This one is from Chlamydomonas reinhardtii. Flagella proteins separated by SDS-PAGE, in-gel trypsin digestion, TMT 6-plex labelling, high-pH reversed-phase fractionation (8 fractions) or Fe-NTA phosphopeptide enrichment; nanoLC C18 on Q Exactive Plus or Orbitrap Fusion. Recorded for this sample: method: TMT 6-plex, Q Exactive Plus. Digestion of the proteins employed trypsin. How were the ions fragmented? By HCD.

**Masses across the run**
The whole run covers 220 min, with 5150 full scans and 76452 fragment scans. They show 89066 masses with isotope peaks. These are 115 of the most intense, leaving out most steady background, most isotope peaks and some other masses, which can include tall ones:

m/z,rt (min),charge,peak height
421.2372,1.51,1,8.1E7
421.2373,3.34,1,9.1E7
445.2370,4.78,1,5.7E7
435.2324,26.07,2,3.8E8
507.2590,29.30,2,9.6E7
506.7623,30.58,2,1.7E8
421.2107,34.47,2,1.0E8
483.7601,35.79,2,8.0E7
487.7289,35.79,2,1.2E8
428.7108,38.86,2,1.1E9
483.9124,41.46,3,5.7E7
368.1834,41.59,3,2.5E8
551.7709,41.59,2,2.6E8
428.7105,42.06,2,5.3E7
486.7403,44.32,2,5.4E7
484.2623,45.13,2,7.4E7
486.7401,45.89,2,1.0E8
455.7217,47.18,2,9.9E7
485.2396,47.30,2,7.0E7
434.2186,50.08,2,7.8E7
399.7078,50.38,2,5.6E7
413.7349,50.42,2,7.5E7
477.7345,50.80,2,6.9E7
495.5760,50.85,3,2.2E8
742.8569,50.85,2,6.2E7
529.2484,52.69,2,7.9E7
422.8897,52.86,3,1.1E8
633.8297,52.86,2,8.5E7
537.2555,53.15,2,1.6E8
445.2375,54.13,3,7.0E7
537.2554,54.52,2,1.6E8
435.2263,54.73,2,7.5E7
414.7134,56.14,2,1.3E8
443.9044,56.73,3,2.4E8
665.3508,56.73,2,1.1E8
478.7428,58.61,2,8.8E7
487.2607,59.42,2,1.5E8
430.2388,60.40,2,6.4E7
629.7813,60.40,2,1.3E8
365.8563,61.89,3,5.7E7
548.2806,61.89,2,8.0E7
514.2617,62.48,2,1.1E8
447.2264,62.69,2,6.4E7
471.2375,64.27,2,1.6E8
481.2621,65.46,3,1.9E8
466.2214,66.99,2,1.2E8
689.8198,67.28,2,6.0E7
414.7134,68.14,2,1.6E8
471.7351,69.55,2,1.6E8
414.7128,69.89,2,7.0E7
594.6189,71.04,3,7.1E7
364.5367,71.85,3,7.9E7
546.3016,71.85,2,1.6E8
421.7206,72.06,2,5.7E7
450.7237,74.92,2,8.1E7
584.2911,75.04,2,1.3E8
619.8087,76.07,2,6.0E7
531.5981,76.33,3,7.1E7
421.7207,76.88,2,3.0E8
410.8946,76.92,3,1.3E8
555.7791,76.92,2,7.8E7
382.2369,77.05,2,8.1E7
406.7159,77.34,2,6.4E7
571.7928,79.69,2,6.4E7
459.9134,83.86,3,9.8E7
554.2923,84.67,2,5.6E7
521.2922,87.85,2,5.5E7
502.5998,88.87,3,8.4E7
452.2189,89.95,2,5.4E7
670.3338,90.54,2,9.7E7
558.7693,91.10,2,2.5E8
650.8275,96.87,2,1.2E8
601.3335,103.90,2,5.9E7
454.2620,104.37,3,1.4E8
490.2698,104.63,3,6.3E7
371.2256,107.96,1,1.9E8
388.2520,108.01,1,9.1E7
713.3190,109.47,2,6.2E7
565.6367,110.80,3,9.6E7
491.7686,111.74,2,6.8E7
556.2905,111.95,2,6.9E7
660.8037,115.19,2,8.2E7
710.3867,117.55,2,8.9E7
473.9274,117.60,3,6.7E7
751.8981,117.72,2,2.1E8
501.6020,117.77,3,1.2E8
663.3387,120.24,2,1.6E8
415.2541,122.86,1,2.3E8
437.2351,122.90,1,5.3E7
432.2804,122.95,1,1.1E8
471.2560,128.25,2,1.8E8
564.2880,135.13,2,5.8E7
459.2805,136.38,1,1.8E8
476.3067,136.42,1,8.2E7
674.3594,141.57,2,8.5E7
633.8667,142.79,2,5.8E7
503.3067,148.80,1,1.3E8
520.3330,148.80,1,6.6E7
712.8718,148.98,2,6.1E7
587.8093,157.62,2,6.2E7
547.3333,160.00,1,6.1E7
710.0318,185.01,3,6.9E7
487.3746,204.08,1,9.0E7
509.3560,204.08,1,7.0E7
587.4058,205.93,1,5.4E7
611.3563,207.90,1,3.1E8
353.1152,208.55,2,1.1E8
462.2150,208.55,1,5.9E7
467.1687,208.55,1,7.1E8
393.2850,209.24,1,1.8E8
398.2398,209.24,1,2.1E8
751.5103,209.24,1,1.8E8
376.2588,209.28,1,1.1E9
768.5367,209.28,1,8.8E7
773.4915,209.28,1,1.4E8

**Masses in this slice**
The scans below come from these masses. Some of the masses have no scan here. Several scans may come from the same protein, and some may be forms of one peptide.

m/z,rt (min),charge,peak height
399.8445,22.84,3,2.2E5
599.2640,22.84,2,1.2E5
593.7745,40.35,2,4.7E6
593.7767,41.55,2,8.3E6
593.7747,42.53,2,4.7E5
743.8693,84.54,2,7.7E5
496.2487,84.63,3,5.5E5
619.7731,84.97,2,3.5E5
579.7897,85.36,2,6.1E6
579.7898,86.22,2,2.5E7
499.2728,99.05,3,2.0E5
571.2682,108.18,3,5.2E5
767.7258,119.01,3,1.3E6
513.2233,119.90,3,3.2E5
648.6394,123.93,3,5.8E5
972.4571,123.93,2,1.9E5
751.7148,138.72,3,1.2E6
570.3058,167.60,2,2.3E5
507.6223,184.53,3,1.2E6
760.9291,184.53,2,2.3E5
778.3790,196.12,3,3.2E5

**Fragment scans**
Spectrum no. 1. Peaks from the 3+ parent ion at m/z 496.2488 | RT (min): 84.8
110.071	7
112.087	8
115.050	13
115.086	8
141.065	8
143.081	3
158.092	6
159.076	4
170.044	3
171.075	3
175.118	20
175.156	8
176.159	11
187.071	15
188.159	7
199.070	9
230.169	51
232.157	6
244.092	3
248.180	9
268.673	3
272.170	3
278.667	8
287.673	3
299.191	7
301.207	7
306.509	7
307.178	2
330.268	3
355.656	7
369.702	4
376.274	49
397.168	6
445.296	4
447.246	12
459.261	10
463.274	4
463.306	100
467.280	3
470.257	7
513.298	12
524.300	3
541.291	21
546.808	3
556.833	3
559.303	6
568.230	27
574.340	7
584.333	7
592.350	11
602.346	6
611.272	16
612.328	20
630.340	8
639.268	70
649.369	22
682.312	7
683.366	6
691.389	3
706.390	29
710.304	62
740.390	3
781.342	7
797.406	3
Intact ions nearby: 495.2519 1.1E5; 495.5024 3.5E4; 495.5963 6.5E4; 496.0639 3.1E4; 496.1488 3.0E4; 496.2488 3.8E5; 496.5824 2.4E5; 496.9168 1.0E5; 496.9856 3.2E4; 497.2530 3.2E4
Best candidate: [+229.1629]-S[+79.9663]GGGAAAGGESK[+229.1629], 0.99
From: proline--tRNA ligase (CHLRE_10g429100v5, A0A2K3D9Q8)
Peak assignments: 115.05: int GG, 115.09: int AA-CO, 143.08: int AA, 159.08: int GE-CO, 187.07: int GE, 230.17: intact tag, 232.16: y2++, 244.09: int GGE, 287.67: y3-H2O++, 376.27: y1, 397.17: b1, 445.30: y2-H2O, 463.31: y2, 470.26: b4-H3PO4, 541.29: b5-H3PO4, 568.23: b4, 574.34: y3-H2O, 592.35: y3, 611.27: a5, 612.33: b6-H3PO4, 639.27: b5, 649.37: y4, 682.31: a6, 683.37: b7-H3PO4, 706.39: y5, 710.30: b6, 740.39: b8-H3PO4, 781.34: b7, 797.41: b9-H3PO4

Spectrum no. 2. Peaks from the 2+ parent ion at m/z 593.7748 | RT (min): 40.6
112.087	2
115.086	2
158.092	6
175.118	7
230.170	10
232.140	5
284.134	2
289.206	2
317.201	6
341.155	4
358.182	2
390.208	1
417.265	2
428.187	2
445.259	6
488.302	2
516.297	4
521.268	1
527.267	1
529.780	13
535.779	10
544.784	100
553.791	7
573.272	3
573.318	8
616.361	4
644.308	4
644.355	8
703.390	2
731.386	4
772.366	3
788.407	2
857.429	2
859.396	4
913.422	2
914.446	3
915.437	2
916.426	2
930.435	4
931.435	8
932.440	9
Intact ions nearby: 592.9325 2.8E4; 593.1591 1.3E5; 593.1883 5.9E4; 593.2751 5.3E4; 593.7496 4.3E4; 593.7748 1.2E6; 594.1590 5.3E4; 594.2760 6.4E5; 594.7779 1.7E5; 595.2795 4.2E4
Best candidate: [+229.1629]-SQAGASGS[+79.9663]GR, 0.99
From: EF-hand domain-containing protein (CHLRE_16g652400v5, A0A2K3CSY2)
Peak assignments: 112.09: immonium R-NH3, 158.09: y1-NH3, 175.12: y1, 230.17: intact tag, 232.14: y2, 289.21: a1, 317.20: b1, 358.18: y4-H3PO4, 417.27: a2, 445.26: b2, 488.30: a3, 516.30: b3, 544.78: precursor-H3PO4++, 573.27: y7-H3PO4, 573.32: b4, 616.36: a5, 644.31: y8-H3PO4, 644.36: b5, 703.39: a6, 731.39: b6, 772.37: y9-H3PO4, 788.41: b7, 857.43: b8-H3PO4, 914.45: b9-H3PO4

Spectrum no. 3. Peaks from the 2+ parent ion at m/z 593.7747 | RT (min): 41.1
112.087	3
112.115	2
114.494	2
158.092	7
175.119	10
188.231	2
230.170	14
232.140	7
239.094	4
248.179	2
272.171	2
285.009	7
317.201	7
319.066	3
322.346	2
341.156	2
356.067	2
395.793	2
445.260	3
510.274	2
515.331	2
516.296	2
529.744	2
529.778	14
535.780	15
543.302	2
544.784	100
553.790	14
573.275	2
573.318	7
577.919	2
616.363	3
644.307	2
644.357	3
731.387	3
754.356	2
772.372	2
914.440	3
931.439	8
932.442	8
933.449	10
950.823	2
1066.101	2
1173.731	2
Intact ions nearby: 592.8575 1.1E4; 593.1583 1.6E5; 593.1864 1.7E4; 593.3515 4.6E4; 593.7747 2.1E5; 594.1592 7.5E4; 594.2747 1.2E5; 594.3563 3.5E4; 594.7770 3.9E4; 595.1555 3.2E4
The same precursor as scan 2. Shared peaks include that scan's b1, b2, b3, b4, b5, b6, y1 and y2.
Best candidate: [+229.1629]-SQAGASGS[+79.9663]GR, 0.95
From: EF-hand domain-containing protein (CHLRE_16g652400v5, A0A2K3CSY2)
Peak assignments: 112.09: immonium R-NH3, 158.09: y1-NH3, 175.12: y1, 230.17: intact tag, 232.14: y2, 317.20: b1, 445.26: b2, 516.30: b3, 544.78: precursor-H3PO4++, 573.28: y7-H3PO4, 573.32: b4, 616.36: a5, 644.31: y8-H3PO4, 644.36: b5, 731.39: b6, 772.37: y9-H3PO4

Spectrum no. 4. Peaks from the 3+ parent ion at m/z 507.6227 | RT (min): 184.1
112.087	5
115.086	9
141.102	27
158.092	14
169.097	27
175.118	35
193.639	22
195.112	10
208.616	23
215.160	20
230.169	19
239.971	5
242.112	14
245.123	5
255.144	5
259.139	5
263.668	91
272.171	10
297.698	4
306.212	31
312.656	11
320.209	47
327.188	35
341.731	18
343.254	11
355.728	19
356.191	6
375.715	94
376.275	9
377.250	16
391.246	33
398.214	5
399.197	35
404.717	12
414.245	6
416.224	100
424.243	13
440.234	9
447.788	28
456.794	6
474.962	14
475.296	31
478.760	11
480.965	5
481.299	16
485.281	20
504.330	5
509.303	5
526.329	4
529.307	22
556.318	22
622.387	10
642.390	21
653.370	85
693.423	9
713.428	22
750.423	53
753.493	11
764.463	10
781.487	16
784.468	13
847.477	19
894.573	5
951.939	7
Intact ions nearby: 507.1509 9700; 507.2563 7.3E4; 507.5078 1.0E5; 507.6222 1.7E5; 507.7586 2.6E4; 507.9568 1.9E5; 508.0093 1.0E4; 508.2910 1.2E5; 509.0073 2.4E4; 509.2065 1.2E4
Best candidate: [+229.1629]-RAS[+79.9663]LAALLPGSR, 0.99
From: EF-hand domain-containing protein (CHLRE_16g652400v5, A0A2K3CSY2)
Peak assignments: 112.09: immonium R-NH3, 158.09: y1-NH3, 175.12: y1, 193.64: b1++, 208.62: y4++, 230.17: intact tag, 242.11: int PGS, 245.12: y2-NH3, 263.67: b3-H3PO4++, 312.66: b3++, 320.21: b4-H3PO4++, 355.73: b5-H3PO4++, 391.25: b6-H3PO4++, 398.21: y4-H2O, 399.20: y4-NH3, 404.72: b5++, 416.22: y4, 440.23: b6++, 447.79: b7-H3PO4++, 474.96: precursor-H3PO4+++, 504.33: b8-H3PO4++, 526.33: b3-H3PO4, 529.31: y5, 642.39: y6, 713.43: y7, 781.49: b6-H3PO4, 784.47: y8, 894.57: b7-H3PO4

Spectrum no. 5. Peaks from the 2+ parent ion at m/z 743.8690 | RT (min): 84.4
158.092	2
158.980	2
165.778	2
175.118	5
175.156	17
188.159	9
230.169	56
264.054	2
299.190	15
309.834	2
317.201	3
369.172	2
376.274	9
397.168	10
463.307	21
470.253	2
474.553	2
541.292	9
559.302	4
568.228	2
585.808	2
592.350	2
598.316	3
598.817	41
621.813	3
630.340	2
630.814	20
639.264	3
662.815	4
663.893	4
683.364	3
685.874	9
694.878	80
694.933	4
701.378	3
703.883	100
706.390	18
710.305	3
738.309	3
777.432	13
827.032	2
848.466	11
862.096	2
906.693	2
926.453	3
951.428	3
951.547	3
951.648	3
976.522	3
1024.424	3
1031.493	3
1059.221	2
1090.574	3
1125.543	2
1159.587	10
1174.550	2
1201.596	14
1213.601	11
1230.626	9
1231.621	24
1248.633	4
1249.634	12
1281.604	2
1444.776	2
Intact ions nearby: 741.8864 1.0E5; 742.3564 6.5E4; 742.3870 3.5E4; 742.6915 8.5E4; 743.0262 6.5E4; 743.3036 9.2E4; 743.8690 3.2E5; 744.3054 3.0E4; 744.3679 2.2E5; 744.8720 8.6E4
Same neutral mass as scan 1, in a different charge state and at about the same time. The peaks in common include that scan's b1, b4, b5, b6, y1, y2, y3 and y5.
Best candidate: [+229.1629]-S[+79.9663]GGGAAAGGESK[+229.1629], 0.99
From: proline--tRNA ligase (CHLRE_10g429100v5, A0A2K3D9Q8)
Peak assignments: 230.17: intact tag, 369.17: a1, 376.27: y1, 397.17: b1, 463.31: y2, 470.25: b4-H3PO4, 541.29: b5-H3PO4, 568.23: b4, 592.35: y3, 639.26: b5, 683.36: b7-H3PO4, 694.88: precursor-H3PO4++, 706.39: y5, 710.31: b6, 777.43: y6, 848.47: y7, 926.45: b10-H3PO4, 976.52: y9, 1024.42: b10, 1090.57: y11

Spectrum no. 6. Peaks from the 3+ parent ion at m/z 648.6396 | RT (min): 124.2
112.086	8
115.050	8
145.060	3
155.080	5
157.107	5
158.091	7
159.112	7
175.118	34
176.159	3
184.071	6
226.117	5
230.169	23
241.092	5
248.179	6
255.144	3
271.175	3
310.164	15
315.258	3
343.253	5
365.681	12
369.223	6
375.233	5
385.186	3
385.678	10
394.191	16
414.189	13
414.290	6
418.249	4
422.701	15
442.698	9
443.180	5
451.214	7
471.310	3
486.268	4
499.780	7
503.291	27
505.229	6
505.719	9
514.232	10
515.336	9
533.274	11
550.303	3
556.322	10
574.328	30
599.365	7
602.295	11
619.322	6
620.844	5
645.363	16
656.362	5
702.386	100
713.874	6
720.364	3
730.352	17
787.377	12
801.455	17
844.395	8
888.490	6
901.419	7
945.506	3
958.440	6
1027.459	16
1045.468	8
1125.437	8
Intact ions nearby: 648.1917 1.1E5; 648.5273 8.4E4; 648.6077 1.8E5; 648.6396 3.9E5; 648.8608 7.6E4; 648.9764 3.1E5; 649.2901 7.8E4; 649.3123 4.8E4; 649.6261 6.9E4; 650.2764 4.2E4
Best candidate: [+229.1629]-TSDS[+79.9663]QGGGGSVGAAGASLR, 0.99
From: EF-hand domain-containing protein (CHLRE_16g652400v5, A0A2K3CSY2)
Peak assignments: 112.09: immonium R-NH3, 115.05: int GG, 145.06: int GS, 157.11: y1-H2O, 158.09: y1-NH3, 175.12: y1, 230.17: intact tag, 271.18: y2-NH3, 375.23: y3, 418.25: b2, 486.27: y5-NH3, 503.29: y5, 533.27: b3, 556.32: y6-H2O, 574.33: y6, 602.30: b4-H3PO4, 645.36: y7, 702.39: y8, 730.35: b5-H3PO4, 787.38: b6-H3PO4, 801.46: y9, 844.40: b7-H3PO4, 888.49: y10, 901.42: b8-H3PO4, 945.51: y11, 958.44: b9-H3PO4, 1045.47: b10-H3PO4, 1125.44: b10-H2O

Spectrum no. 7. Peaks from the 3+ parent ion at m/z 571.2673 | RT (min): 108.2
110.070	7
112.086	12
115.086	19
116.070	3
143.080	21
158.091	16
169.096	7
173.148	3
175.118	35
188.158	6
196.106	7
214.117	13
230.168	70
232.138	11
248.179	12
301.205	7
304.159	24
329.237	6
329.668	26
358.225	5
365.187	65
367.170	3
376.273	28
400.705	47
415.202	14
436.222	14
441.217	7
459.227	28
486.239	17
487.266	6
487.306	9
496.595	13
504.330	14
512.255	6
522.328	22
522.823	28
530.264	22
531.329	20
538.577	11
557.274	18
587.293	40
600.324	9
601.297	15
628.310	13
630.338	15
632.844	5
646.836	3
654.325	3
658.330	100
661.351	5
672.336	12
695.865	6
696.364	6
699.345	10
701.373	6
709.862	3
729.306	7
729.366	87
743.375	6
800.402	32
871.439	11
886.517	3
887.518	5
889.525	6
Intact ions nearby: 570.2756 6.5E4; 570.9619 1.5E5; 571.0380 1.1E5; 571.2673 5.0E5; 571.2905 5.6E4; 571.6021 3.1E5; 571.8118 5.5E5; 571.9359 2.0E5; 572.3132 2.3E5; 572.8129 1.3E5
Best candidate: [+229.1629]-GEGGGAAAAAAAAGTS[+79.9663]GR, 0.55; alternatively [+229.1629]-GEGGGAAAAAAAAGT[+79.9663]SGR, 0.35
From: EF-hand domain-containing protein (CHLRE_01g040850v5, A0A2K3E7D7)
Peak assignments, taking the likeliest candidate: 112.09: immonium R-NH3, 158.09: y1-NH3, 175.12: y1, 214.12: int AAA, 230.17: intact tag, 232.14: y2, 459.23: y5-H3PO4, 530.26: y6-H3PO4, 587.29: b5, 601.30: y7-H3PO4, 630.34: a6, 658.33: b6, 672.34: y8-H3PO4, 701.37: a7, 729.37: b7, 743.38: y9-H3PO4, 800.40: b8, 871.44: b9

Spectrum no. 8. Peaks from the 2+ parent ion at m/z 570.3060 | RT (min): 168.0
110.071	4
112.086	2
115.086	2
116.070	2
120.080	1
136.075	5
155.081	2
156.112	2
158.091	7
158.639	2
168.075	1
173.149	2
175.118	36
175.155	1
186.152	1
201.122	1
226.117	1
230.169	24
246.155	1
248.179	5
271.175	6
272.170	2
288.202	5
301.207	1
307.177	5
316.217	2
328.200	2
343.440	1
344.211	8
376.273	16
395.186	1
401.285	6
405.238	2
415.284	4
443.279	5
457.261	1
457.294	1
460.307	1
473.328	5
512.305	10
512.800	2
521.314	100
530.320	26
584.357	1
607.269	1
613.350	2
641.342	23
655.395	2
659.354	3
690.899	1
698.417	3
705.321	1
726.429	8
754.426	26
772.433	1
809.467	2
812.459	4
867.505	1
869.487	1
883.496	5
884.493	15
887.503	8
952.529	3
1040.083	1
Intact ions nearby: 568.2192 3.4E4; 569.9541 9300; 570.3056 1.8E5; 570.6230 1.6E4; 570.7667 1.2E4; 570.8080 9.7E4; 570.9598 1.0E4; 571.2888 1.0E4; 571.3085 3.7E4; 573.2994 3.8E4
Best candidate: [+229.1629]-NVS[+79.9663]EIIR, 0.95
From: Uncharacterized protein (CHLRE_09g395769v5, A0A2K3DEL0)
Peak assignments: 112.09: immonium R-NH3, 158.09: y1-NH3, 175.12: y1, 230.17: intact tag, 271.18: y2-NH3, 288.20: y2, 316.22: a1, 344.21: b1, 401.29: y3, 415.28: a2, 443.28: b2, 512.31: b3-H3PO4, 521.31: precursor-H3PO4++, 641.34: b4-H3PO4, 698.42: y6-H3PO4, 754.43: b5-H3PO4, 867.51: b6-H3PO4

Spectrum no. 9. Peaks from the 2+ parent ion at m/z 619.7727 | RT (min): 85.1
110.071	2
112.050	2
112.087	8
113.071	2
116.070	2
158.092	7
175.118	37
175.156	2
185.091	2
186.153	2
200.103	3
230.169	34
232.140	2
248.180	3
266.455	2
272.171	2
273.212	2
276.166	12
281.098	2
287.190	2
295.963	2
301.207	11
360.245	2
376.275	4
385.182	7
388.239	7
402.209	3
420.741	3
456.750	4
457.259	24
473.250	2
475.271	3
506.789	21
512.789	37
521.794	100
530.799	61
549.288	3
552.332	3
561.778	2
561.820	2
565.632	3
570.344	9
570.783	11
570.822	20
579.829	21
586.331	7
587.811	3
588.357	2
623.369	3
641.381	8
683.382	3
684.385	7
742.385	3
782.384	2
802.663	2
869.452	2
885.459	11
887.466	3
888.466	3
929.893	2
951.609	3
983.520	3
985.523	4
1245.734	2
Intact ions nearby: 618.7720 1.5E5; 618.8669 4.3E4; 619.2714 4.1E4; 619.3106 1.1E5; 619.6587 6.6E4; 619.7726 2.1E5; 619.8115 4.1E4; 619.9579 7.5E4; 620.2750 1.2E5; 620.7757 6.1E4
Best candidate: [+229.1629]-ASS[+79.9663]IAGS[+79.9663]TR, 0.90; alternatively [+229.1629]-ASS[+79.9663]IAGST[+79.9663]R, 0.05
From: EF-hand domain-containing protein (CHLRE_16g652400v5, A0A2K3CSY2)
Peak assignments, taking the likeliest candidate: 112.09: immonium R-NH3, 158.09: y1-NH3, 175.12: y1, 230.17: intact tag, 273.21: a1, 276.17: y2, 301.21: b1, 360.25: a2, 388.24: b2, 402.21: y4-H3PO4, 457.26: b3-H3PO4, 473.25: y5-H3PO4, 570.34: b4-H3PO4, 570.78: precursor-H3PO4++, 586.33: y6-H3PO4, 641.38: b5-H3PO4

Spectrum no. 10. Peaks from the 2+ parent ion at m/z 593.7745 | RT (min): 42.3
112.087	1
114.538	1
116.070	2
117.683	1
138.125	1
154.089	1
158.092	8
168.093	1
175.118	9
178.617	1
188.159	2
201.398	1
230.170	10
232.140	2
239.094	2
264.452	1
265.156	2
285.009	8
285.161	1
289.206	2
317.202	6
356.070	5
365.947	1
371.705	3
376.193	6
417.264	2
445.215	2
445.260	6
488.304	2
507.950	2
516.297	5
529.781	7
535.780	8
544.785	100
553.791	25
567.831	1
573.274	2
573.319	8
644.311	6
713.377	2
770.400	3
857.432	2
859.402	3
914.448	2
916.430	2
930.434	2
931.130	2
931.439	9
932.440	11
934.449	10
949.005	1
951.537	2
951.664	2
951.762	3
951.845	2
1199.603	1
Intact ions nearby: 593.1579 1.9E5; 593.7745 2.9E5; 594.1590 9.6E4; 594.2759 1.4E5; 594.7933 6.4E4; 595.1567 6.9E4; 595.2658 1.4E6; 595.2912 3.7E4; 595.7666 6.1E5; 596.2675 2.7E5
The same precursor as scan 3. A modification may sit on another residue here, which would move the fragments between the two sites. The peaks in common include scan 3's b1, b2, b3, b4, y1 and y2.
Best candidate: [+229.1629]-SQAGAS[+79.9663]GSGR, 0.98
From: EF-hand domain-containing protein (CHLRE_16g652400v5, A0A2K3CSY2)
Peak assignments: 112.09: immonium R-NH3, 158.09: y1-NH3, 175.12: y1, 230.17: intact tag, 232.14: y2, 289.21: a1, 317.20: b1, 376.19: y4, 417.26: a2, 445.22: y5-H3PO4, 445.26: b2, 488.30: a3, 516.30: b3, 544.79: precursor-H3PO4++, 573.27: y7-H3PO4, 573.32: b4, 644.31: y8-H3PO4, 713.38: b6-H3PO4, 770.40: b7-H3PO4, 857.43: b8-H3PO4, 914.45: b9-H3PO4

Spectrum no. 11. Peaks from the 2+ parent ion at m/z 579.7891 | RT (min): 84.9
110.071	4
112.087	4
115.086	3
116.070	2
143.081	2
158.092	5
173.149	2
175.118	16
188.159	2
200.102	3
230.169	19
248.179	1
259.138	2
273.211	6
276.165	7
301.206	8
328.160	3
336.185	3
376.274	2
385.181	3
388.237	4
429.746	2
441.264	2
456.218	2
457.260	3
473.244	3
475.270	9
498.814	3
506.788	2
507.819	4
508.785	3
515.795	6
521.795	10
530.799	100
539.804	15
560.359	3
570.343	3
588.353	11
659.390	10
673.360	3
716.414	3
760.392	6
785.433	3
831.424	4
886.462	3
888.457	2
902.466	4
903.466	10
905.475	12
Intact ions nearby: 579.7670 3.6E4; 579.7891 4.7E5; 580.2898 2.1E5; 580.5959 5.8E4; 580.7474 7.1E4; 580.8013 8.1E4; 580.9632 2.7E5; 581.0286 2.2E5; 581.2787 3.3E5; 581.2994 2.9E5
Against scan 9, the neutral mass is about 79.97 Da lighter. Recurring here: that scan's b1, b2, y1 and y2.
Best candidate: [+229.1629]-ASSIAGS[+79.9663]TR, 0.99
From: EF-hand domain-containing protein (CHLRE_16g652400v5, A0A2K3CSY2)
Peak assignments: 112.09: immonium R-NH3, 158.09: y1-NH3, 175.12: y1, 230.17: intact tag, 259.14: y2-NH3, 273.21: a1, 276.17: y2, 301.21: b1, 388.24: b2, 457.26: b3-H2O, 473.24: y5-H3PO4, 475.27: b3, 530.80: precursor-H3PO4++, 560.36: a4, 570.34: b4-H2O, 588.35: b4, 659.39: b5, 673.36: y7-H3PO4, 716.41: b6, 760.39: y8-H3PO4, 785.43: b7-H3PO4

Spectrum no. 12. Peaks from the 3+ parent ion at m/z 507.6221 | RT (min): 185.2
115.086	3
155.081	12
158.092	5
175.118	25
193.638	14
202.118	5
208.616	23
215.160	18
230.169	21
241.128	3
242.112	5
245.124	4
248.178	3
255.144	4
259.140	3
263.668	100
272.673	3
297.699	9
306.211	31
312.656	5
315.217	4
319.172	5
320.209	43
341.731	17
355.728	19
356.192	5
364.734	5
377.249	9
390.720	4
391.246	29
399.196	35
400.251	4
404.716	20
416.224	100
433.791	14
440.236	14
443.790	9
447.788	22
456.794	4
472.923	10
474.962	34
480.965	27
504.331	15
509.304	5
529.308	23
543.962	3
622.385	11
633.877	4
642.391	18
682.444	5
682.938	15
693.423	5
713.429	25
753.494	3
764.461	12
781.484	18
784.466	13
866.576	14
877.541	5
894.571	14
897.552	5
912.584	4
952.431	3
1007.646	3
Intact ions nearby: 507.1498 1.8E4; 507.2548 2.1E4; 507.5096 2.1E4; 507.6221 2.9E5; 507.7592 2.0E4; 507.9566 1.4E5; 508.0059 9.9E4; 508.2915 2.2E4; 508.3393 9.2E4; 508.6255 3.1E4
The same precursor as scan 4. Shared peaks include that scan's b6++, y1, y4, y4++, y5, y6, y7 and y8.
Best candidate: [+229.1629]-RAS[+79.9663]LAALLPGSR, 0.99
From: EF-hand domain-containing protein (CHLRE_16g652400v5, A0A2K3CSY2)
Peak assignments: 155.08: int PG, 158.09: y1-NH3, 175.12: y1, 193.64: b1++, 208.62: y4++, 230.17: intact tag, 242.11: int PGS, 245.12: y2-NH3, 263.67: b3-H3PO4++, 312.66: b3++, 319.17: y3, 320.21: b4-H3PO4++, 355.73: b5-H3PO4++, 391.25: b6-H3PO4++, 399.20: y4-NH3, 404.72: b5++, 416.22: y4, 440.24: b6++, 447.79: b7-H3PO4++, 474.96: precursor-H3PO4+++, 504.33: b8-H3PO4++, 529.31: y5, 642.39: y6, 713.43: y7, 781.48: b6-H3PO4, 784.47: y8, 894.57: b7-H3PO4, 897.55: y9, 1007.65: b8-H3PO4

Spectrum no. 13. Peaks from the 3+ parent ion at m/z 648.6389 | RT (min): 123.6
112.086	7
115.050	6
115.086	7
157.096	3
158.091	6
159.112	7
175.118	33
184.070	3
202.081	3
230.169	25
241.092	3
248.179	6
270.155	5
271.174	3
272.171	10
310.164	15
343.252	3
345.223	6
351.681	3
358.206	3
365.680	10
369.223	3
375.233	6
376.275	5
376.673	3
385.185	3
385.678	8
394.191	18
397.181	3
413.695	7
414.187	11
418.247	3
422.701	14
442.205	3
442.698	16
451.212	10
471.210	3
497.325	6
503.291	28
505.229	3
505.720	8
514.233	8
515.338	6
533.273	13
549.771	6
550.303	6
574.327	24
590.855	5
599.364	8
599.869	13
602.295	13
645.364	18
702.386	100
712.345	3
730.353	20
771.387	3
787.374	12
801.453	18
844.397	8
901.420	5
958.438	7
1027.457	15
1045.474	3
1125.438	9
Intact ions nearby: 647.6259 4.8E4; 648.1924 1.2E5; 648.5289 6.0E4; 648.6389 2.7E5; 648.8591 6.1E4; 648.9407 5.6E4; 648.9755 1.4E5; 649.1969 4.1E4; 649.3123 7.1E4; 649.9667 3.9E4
The same precursor as scan 6. Recurring here: that scan's b3, y1, y3, y5, y6, y7, y8 and y9.
Best candidate: [+229.1629]-TSDS[+79.9663]QGGGGSVGAAGASLR, 0.99
From: EF-hand domain-containing protein (CHLRE_16g652400v5, A0A2K3CSY2)
Peak assignments: 112.09: immonium R-NH3, 115.05: int GG, 157.10: int VG, 158.09: y1-NH3, 175.12: y1, 184.07: int GGS-H2O, 202.08: int GGS, 230.17: intact tag, 271.17: y2-NH3, 358.21: y3-NH3, 375.23: y3, 418.25: b2, 471.21: y16+++, 503.29: y5, 533.27: b3, 574.33: y6, 602.30: b4-H3PO4, 645.36: y7, 702.39: y8, 730.35: b5-H3PO4, 787.37: b6-H3PO4, 801.45: y9, 844.40: b7-H3PO4, 901.42: b8-H3PO4, 958.44: b9-H3PO4, 1045.47: b10-H3PO4, 1125.44: b10-H2O

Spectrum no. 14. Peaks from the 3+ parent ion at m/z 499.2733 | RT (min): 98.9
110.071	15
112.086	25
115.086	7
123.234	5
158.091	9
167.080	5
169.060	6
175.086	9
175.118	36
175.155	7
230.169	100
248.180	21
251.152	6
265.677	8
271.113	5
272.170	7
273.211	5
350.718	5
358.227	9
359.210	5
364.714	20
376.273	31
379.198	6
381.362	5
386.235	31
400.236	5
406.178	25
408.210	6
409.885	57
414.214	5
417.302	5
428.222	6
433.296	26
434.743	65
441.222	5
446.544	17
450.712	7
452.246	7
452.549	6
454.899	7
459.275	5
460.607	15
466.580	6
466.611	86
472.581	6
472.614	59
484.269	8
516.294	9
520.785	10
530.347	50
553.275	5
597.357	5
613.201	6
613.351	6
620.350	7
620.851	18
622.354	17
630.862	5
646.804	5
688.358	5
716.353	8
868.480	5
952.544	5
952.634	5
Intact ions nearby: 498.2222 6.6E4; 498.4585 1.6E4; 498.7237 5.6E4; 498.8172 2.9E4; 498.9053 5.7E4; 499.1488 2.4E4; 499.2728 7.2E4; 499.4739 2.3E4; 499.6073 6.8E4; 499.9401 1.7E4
Best candidate: [+229.1629]-DRLNAS[+79.9663]PGK[+229.1629], 0.99
From: EF-hand domain-containing protein (CHLRE_16g652400v5, A0A2K3CSY2)
Peak assignments: 112.09: immonium R-NH3, 230.17: intact tag, 251.15: b2++, 265.68: y3++, 364.71: b4++, 376.27: y1, 400.24: b5++, 433.30: y2, 434.74: b6-H3PO4++, 466.61: precursor-H3PO4+++, 484.27: b2-NH3, 530.35: y3, 597.36: b3-NH3, 868.48: b6-H3PO4

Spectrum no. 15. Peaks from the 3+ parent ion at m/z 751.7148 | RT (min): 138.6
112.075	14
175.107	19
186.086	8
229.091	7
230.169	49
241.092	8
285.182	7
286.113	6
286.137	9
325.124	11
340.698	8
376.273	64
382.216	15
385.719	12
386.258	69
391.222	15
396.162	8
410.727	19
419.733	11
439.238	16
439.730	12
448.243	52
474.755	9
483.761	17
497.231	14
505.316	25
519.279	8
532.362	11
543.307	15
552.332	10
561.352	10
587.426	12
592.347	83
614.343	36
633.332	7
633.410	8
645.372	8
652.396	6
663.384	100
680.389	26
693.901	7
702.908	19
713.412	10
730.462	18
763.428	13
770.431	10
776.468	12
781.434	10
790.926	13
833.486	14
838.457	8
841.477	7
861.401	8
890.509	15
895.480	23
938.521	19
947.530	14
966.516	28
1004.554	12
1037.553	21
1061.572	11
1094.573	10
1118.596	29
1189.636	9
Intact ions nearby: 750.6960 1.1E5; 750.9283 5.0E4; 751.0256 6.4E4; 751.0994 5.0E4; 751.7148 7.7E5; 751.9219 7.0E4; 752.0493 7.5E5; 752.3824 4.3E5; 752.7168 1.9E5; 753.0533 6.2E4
Best candidate: [+229.1629]-GGGAAAVGAGAGGN[+0.9840]GS[+79.9663]TPTGVK[+229.1629], 0.85
From: EF-hand domain-containing protein (CHLRE_16g652400v5, A0A2K3CSY2)
Peak assignments: 230.17: intact tag, 376.27: y1, 532.36: y3, 543.31: b5, 614.34: b6, 633.41: y4, 713.41: b7, 730.46: y5, 770.43: b8

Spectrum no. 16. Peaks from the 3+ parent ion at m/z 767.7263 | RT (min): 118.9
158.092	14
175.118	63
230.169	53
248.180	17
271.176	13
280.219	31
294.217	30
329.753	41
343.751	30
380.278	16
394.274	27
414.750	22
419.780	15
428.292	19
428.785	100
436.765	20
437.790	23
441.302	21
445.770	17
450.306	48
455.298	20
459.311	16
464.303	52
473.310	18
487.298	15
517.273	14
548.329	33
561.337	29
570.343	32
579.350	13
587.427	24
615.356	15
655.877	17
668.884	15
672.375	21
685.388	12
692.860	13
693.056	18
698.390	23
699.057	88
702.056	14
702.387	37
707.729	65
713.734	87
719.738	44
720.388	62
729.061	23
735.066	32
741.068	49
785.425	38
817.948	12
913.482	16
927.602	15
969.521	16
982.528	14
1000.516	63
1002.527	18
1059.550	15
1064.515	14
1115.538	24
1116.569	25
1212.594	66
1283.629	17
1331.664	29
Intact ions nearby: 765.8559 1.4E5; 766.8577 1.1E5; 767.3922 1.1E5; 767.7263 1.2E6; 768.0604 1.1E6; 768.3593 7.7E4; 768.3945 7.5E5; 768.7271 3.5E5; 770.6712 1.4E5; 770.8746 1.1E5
Best candidate: [+229.1629]-K[+229.1629]TS[+79.9663]DSQGGGGSVGAAGASLR, 0.65; alternatively [+229.1629]-K[+229.1629]T[+79.9663]SDSQGGGGSVGAAGASLR, 0.15; alternatively [+229.1629]-K[+229.1629]TSDS[+79.9663]QGGGGSVGAAGASLR, 0.10
From: EF-hand domain-containing protein (CHLRE_16g652400v5, A0A2K3CSY2)
Peak assignments, taking the likeliest candidate: 158.09: y1-NH3, 175.12: y1, 230.17: intact tag, 271.18: y2-NH3, 294.22: b1++, 436.77: b4-H3PO4++, 587.43: b1, 702.39: y8, 735.07: precursor-H3PO4+++, 1002.53: y12, 1059.55: y13, 1116.57: y14, 1331.66: y16

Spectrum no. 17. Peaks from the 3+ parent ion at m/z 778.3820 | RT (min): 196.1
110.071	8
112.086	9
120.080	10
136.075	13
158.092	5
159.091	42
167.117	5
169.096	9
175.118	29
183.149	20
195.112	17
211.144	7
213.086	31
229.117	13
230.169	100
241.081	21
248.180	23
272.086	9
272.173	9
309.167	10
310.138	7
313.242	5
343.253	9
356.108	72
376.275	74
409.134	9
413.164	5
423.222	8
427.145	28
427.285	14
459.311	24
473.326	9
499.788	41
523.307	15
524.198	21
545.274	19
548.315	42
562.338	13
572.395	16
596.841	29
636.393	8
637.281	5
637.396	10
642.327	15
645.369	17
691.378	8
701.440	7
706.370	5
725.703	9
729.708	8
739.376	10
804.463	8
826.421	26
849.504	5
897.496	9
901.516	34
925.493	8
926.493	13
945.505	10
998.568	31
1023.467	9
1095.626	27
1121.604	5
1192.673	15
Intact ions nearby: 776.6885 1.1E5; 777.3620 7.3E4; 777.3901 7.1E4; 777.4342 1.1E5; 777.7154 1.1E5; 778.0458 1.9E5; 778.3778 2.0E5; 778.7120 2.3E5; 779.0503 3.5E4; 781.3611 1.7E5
Best candidate: [+42.0106]-S[+79.9663]EDAPLPDPPPPPPLEGEK[+229.1629], 0.90
From: EF-hand domain-containing protein (CHLRE_16g652400v5, A0A2K3CSY2)
Peak assignments: 167.12: int PP-CO, 169.10: int AP, 183.15: int PL-CO, 195.11: int PP, 211.14: int PL, 213.09: int PD, 230.17: intact tag, 241.08: b2-H3PO4, 310.14: int PDP, 356.11: b3-H3PO4, 376.28: y1, 413.16: int EDAP, 423.22: int PLPD, 427.15: b4-H3PO4, 499.79: y7++, 524.20: b5-H3PO4, 548.32: y8++, 562.34: y3, 596.84: y9++, 637.28: b6-H3PO4, 645.37: y10++, 691.38: y4, 804.46: y5, 901.52: y6, 998.57: y7, 1095.63: y8, 1192.67: y9

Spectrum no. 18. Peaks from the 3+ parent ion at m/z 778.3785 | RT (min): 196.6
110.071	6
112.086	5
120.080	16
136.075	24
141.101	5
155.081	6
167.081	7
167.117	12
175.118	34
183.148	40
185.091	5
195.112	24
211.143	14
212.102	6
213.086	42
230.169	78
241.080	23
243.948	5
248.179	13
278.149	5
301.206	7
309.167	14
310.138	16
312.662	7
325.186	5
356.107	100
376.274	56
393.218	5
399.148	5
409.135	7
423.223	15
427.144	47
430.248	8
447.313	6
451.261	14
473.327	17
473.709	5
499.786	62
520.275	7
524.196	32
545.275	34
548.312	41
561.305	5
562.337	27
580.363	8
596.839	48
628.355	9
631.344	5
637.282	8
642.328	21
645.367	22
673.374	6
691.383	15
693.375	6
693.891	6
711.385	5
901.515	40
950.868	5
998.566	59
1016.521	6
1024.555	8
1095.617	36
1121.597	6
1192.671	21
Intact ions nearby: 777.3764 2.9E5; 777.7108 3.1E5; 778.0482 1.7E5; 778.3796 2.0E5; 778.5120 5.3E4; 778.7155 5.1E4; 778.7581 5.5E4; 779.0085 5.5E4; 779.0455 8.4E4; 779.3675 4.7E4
Same precursor as scan 17. The peaks in common include scan 17's y6, y7, y7++, y8, y8++, y9, y9++ and y10++.
Best candidate: [+42.0106]-S[+79.9663]EDAPLPDPPPPPPLEGEK[+229.1629], 0.99
From: EF-hand domain-containing protein (CHLRE_16g652400v5, A0A2K3CSY2)
Peak assignments: 167.12: int PP-CO, 183.15: int PL-CO, 185.09: int PD-CO, 195.11: int PP, 211.14: int PL, 213.09: int PD, 230.17: intact tag, 241.08: b2-H3PO4, 310.14: int PDP, 356.11: b3-H3PO4, 376.27: y1, 423.22: int PLPD, 427.14: b4-H3PO4, 451.26: y6++, 499.79: y7++, 520.28: int PLPDP, 524.20: b5-H3PO4, 548.31: y8++, 562.34: y3, 596.84: y9++, 631.34: int PPPPLE, 637.28: b6-H3PO4, 645.37: y10++, 673.37: y4-H2O, 691.38: y4, 693.89: y11++, 901.52: y6, 998.57: y7, 1095.62: y8, 1192.67: y9

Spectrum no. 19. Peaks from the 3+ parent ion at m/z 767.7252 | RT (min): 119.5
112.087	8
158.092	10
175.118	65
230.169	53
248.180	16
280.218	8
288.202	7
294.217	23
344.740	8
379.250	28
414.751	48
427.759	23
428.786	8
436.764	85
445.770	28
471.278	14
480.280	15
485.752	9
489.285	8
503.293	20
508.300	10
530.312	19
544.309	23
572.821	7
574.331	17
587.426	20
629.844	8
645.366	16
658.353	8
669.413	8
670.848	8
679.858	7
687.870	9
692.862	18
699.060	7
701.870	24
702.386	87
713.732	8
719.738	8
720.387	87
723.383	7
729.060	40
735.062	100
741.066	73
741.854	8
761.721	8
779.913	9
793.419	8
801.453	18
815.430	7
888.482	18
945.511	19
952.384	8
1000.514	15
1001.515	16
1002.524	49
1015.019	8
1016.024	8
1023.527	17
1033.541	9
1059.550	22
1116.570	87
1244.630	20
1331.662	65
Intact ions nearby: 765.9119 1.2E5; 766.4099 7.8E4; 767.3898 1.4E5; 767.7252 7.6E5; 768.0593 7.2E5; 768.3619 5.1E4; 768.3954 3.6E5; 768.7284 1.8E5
Against scan 6, this peptide measures about 357.26 Da heavier. The peaks in common include scan 6's y1, y5, y6, y7, y8, y9, y10 and y11.
Best candidate: [+229.1629]-K[+229.1629]TS[+79.9663]DSQGGGGSVGAAGASLR, 0.90; alternatively [+229.1629]-K[+229.1629]T[+79.9663]SDSQGGGGSVGAAGASLR, 0.05
From: EF-hand domain-containing protein (CHLRE_16g652400v5, A0A2K3CSY2)
Peak assignments, taking the likeliest candidate: 112.09: immonium R-NH3, 158.09: y1-NH3, 175.12: y1, 230.17: intact tag, 288.20: y2, 294.22: b1++, 344.74: b2++, 379.25: b3-H3PO4++, 436.76: b4-H3PO4++, 480.28: b5-H3PO4++, 485.75: b4++, 503.29: y5, 544.31: b6-H3PO4++, 572.82: b7-H3PO4++, 574.33: y6, 587.43: b1, 629.84: b9-H3PO4++, 645.37: y7, 658.35: b10-H3PO4++, 701.87: b11-H3PO4++, 702.39: y8, 735.06: precursor-H3PO4+++, 741.85: b11-H2O++, 761.72: precursor-H2O+++, 779.91: b13-H3PO4++, 801.45: y9, 815.43: b14-H3PO4++, 888.48: y10, 945.51: y11, 1002.52: y12, 1059.55: y13, 1116.57: y14, 1244.63: y15, 1331.66: y16

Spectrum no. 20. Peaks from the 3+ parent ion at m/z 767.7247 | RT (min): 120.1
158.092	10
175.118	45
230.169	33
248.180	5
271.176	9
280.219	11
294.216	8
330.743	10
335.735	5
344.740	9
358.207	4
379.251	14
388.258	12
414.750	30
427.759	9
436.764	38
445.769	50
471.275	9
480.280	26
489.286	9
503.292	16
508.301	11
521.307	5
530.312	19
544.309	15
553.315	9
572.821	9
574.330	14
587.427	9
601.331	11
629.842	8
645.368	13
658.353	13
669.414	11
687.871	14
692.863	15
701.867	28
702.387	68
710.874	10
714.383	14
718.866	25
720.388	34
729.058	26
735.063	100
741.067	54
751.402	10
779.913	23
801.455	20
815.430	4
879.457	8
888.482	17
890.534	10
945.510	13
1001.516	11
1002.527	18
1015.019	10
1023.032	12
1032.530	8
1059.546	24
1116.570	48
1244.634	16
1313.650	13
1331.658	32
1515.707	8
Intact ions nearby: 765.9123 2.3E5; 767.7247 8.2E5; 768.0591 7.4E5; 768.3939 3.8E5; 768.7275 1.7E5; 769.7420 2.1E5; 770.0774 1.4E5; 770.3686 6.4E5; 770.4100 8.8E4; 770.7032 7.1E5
The same precursor as scan 19. A modification may sit on another residue here, which would move the fragments between the two sites. Shared peaks include that scan's y8, y9, y10, y11, y12, y13, y14 and y15.
Best candidate: [+229.1629]-K[+229.1629]TSDS[+79.9663]QGGGGSVGAAGASLR, 0.95
From: EF-hand domain-containing protein (CHLRE_16g652400v5, A0A2K3CSY2)
Peak assignments: 158.09: y1-NH3, 175.12: y1, 230.17: intact tag, 271.18: y2-NH3, 294.22: b1++, 335.74: b2-H2O++, 344.74: b2++, 358.21: y3-NH3, 379.25: b3-H2O++, 388.26: b3++, 436.76: b4-H2O++, 445.77: b4++, 480.28: b5-H3PO4++, 503.29: y5, 544.31: b6-H3PO4++, 572.82: b7-H3PO4++, 574.33: y6, 587.43: b1, 601.33: b8-H3PO4++, 629.84: b9-H3PO4++, 645.37: y7, 658.35: b10-H3PO4++, 701.87: b11-H3PO4++, 702.39: y8, 735.06: precursor-H3PO4+++, 751.40: b12-H3PO4++, 779.91: b13-H3PO4++, 801.46: y9, 815.43: b14-H3PO4++, 879.46: b16-H3PO4++, 888.48: y10, 890.53: b4, 945.51: y11, 1002.53: y12, 1059.55: y13, 1116.57: y14, 1244.63: y15, 1313.65: y16-H3PO4, 1515.71: y18-H3PO4

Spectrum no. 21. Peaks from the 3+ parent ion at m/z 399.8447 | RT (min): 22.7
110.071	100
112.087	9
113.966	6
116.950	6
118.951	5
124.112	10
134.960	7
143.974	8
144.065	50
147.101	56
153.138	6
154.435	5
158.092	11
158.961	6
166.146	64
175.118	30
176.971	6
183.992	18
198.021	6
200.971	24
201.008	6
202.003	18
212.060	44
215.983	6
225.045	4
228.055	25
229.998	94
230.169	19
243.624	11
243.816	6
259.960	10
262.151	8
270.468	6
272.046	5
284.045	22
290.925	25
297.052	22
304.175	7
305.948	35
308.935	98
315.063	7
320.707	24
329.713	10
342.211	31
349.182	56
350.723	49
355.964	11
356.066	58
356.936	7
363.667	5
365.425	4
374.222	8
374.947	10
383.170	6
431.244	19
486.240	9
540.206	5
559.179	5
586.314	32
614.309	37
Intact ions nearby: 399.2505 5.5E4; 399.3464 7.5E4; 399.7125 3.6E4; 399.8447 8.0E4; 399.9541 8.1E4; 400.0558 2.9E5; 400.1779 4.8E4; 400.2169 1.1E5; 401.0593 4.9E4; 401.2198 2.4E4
Best candidate: [+229.1629]-SGGGS[+79.9663]GHSSR, 0.99
From: EF-hand domain-containing protein (CHLRE_01g040850v5, A0A2K3E7D7)
Peak assignments: 110.07: immonium H, 112.09: immonium R-NH3, 158.09: y1-NH3, 175.12: y1, 230.17: intact tag, 243.62: y4++, 262.15: y2, 349.18: y3, 363.67: y8-H3PO4++, 374.22: b2, 431.24: b3, 486.24: y4, 614.31: b6-H3PO4

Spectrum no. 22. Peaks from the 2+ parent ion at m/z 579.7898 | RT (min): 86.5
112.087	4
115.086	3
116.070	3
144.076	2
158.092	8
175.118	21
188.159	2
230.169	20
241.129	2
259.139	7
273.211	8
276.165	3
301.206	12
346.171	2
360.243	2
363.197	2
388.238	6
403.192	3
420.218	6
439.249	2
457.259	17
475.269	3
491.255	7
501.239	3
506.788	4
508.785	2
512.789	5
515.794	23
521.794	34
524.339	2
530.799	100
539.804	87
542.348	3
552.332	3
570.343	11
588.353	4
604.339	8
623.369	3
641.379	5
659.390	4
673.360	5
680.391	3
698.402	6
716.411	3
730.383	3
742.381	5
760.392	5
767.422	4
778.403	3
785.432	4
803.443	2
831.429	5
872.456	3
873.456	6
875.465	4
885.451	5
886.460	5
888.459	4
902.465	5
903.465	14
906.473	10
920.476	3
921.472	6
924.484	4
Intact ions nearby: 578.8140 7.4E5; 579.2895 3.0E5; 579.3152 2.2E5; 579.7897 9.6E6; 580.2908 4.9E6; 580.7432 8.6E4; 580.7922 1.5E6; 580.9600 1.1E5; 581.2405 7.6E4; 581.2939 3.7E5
Same precursor as scan 11, but 2 min later. A modification may sit on another residue here, which would move the fragments between the two sites. Recurring here: scan 11's b1, b2, y1 and y2.
Best candidate: [+229.1629]-ASS[+79.9663]IAGSTR, 0.99
From: EF-hand domain-containing protein (CHLRE_16g652400v5, A0A2K3CSY2)
Peak assignments: 112.09: immonium R-NH3, 158.09: y1-NH3, 175.12: y1, 230.17: intact tag, 259.14: y2-NH3, 273.21: a1, 276.17: y2, 301.21: b1, 346.17: y3-NH3, 360.24: a2, 363.20: y3, 388.24: b2, 403.19: y4-NH3, 420.22: y4, 457.26: b3-H3PO4, 491.26: y5, 530.80: precursor-H3PO4++, 570.34: b4-H3PO4, 604.34: y6, 641.38: b5-H3PO4, 673.36: y7-H3PO4, 698.40: b6-H3PO4, 760.39: y8-H3PO4, 785.43: b7-H3PO4

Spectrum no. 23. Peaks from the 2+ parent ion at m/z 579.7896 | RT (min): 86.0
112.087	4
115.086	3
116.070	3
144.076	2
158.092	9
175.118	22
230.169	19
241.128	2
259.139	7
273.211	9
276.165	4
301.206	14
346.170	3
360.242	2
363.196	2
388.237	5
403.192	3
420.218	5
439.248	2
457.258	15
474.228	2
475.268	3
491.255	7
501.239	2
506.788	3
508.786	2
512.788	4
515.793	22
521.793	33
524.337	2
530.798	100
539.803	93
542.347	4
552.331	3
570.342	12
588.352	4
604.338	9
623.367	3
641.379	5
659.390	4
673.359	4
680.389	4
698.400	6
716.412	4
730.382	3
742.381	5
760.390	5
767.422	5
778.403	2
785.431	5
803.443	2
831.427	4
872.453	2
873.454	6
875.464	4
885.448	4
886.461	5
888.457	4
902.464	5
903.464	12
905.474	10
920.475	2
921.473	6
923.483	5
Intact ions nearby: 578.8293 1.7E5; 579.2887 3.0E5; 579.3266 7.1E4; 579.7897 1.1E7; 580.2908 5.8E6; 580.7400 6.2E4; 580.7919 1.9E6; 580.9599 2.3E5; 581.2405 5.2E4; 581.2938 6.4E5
Same precursor as scan 22. The peaks in common include scan 22's b1, b2, y1, y2, y3, y4, y5 and y6.
Best candidate: [+229.1629]-ASS[+79.9663]IAGSTR, 0.99
From: EF-hand domain-containing protein (CHLRE_16g652400v5, A0A2K3CSY2)
Peak assignments: 112.09: immonium R-NH3, 158.09: y1-NH3, 175.12: y1, 230.17: intact tag, 259.14: y2-NH3, 273.21: a1, 276.17: y2, 301.21: b1, 346.17: y3-NH3, 360.24: a2, 363.20: y3, 388.24: b2, 403.19: y4-NH3, 420.22: y4, 457.26: b3-H3PO4, 474.23: y5-NH3, 491.26: y5, 530.80: precursor-H3PO4++, 570.34: b4-H3PO4, 604.34: y6, 641.38: b5-H3PO4, 673.36: y7-H3PO4, 698.40: b6-H3PO4, 760.39: y8-H3PO4, 785.43: b7-H3PO4

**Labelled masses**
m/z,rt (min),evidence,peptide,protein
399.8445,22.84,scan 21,[+229.1629]-SGGGS[+79.9663]GHSSR,EF-hand domain-containing protein (A0A2K3E7D7)
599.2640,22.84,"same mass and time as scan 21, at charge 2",[+229.1629]-SGGGS[+79.9663]GHSSR,EF-hand domain-containing protein (A0A2K3E7D7)
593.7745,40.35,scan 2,[+229.1629]-SQAGASGS[+79.9663]GR,EF-hand domain-containing protein (A0A2K3CSY2)
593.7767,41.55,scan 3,[+229.1629]-SQAGASGS[+79.9663]GR,EF-hand domain-containing protein (A0A2K3CSY2)
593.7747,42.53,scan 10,[+229.1629]-SQAGAS[+79.9663]GSGR,EF-hand domain-containing protein (A0A2K3CSY2)
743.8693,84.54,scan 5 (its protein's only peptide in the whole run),[+229.1629]-S[+79.9663]GGGAAAGGESK[+229.1629],proline--tRNA ligase (A0A2K3D9Q8) (rests on one peptide)
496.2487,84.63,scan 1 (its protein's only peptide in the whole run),[+229.1629]-S[+79.9663]GGGAAAGGESK[+229.1629],proline--tRNA ligase (A0A2K3D9Q8) (rests on one peptide)
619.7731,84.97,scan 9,[+229.1629]-ASS[+79.9663]IAGS[+79.9663]TR (site uncertain),EF-hand domain-containing protein (A0A2K3CSY2)
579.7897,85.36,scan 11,[+229.1629]-ASSIAGS[+79.9663]TR,EF-hand domain-containing protein (A0A2K3CSY2)
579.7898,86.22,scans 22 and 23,[+229.1629]-ASS[+79.9663]IAGSTR,EF-hand domain-containing protein (A0A2K3CSY2)
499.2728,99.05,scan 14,[+229.1629]-DRLNAS[+79.9663]PGK[+229.1629],EF-hand domain-containing protein (A0A2K3CSY2)
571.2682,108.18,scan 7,[+229.1629]-GEGGGAAAAAAAAGTS[+79.9663]GR (site uncertain),EF-hand domain-containing protein (A0A2K3E7D7)
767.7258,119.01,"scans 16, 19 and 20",[+229.1629]-K[+229.1629]TSDS[+79.9663]QGGGGSVGAAGASLR,EF-hand domain-containing protein (A0A2K3CSY2)
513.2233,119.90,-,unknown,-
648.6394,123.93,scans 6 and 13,[+229.1629]-TSDS[+79.9663]QGGGGSVGAAGASLR,EF-hand domain-containing protein (A0A2K3CSY2)
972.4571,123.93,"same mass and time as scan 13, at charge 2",[+229.1629]-TSDS[+79.9663]QGGGGSVGAAGASLR,EF-hand domain-containing protein (A0A2K3CSY2)
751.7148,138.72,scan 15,[+229.1629]-GGGAAAVGAGAGGN[+0.9840]GS[+79.9663]TPTGVK[+229.1629],EF-hand domain-containing protein (A0A2K3CSY2)
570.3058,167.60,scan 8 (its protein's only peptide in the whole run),[+229.1629]-NVS[+79.9663]EIIR,Uncharacterized protein (A0A2K3DEL0) (rests on one peptide)
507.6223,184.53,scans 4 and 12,[+229.1629]-RAS[+79.9663]LAALLPGSR,EF-hand domain-containing protein (A0A2K3CSY2)
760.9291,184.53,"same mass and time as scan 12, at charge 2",[+229.1629]-RAS[+79.9663]LAALLPGSR,EF-hand domain-containing protein (A0A2K3CSY2)
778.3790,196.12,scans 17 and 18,[+42.0106]-S[+79.9663]EDAPLPDPPPPPPLEGEK[+229.1629],EF-hand domain-containing protein (A0A2K3CSY2)

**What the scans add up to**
- Scans 2, 3, 4, 6, 9, 10, 11, 12, 13, 14, 15, 16, 17, 18, 19, 20, 22 and 23: 8 peptides of EF-hand domain-containing protein (CHLRE_16g652400v5, A0A2K3CSY2). These scans cover residues 2-20, 342-350, 352-363, 384-414, 476-485 and 1357-1376 of its 2863 residues.
- Scans 7 and 21: 2 peptides of EF-hand domain-containing protein (CHLRE_01g040850v5, A0A2K3E7D7). These scans cover residues 990-999 and 1147-1164 of its 2022 residues.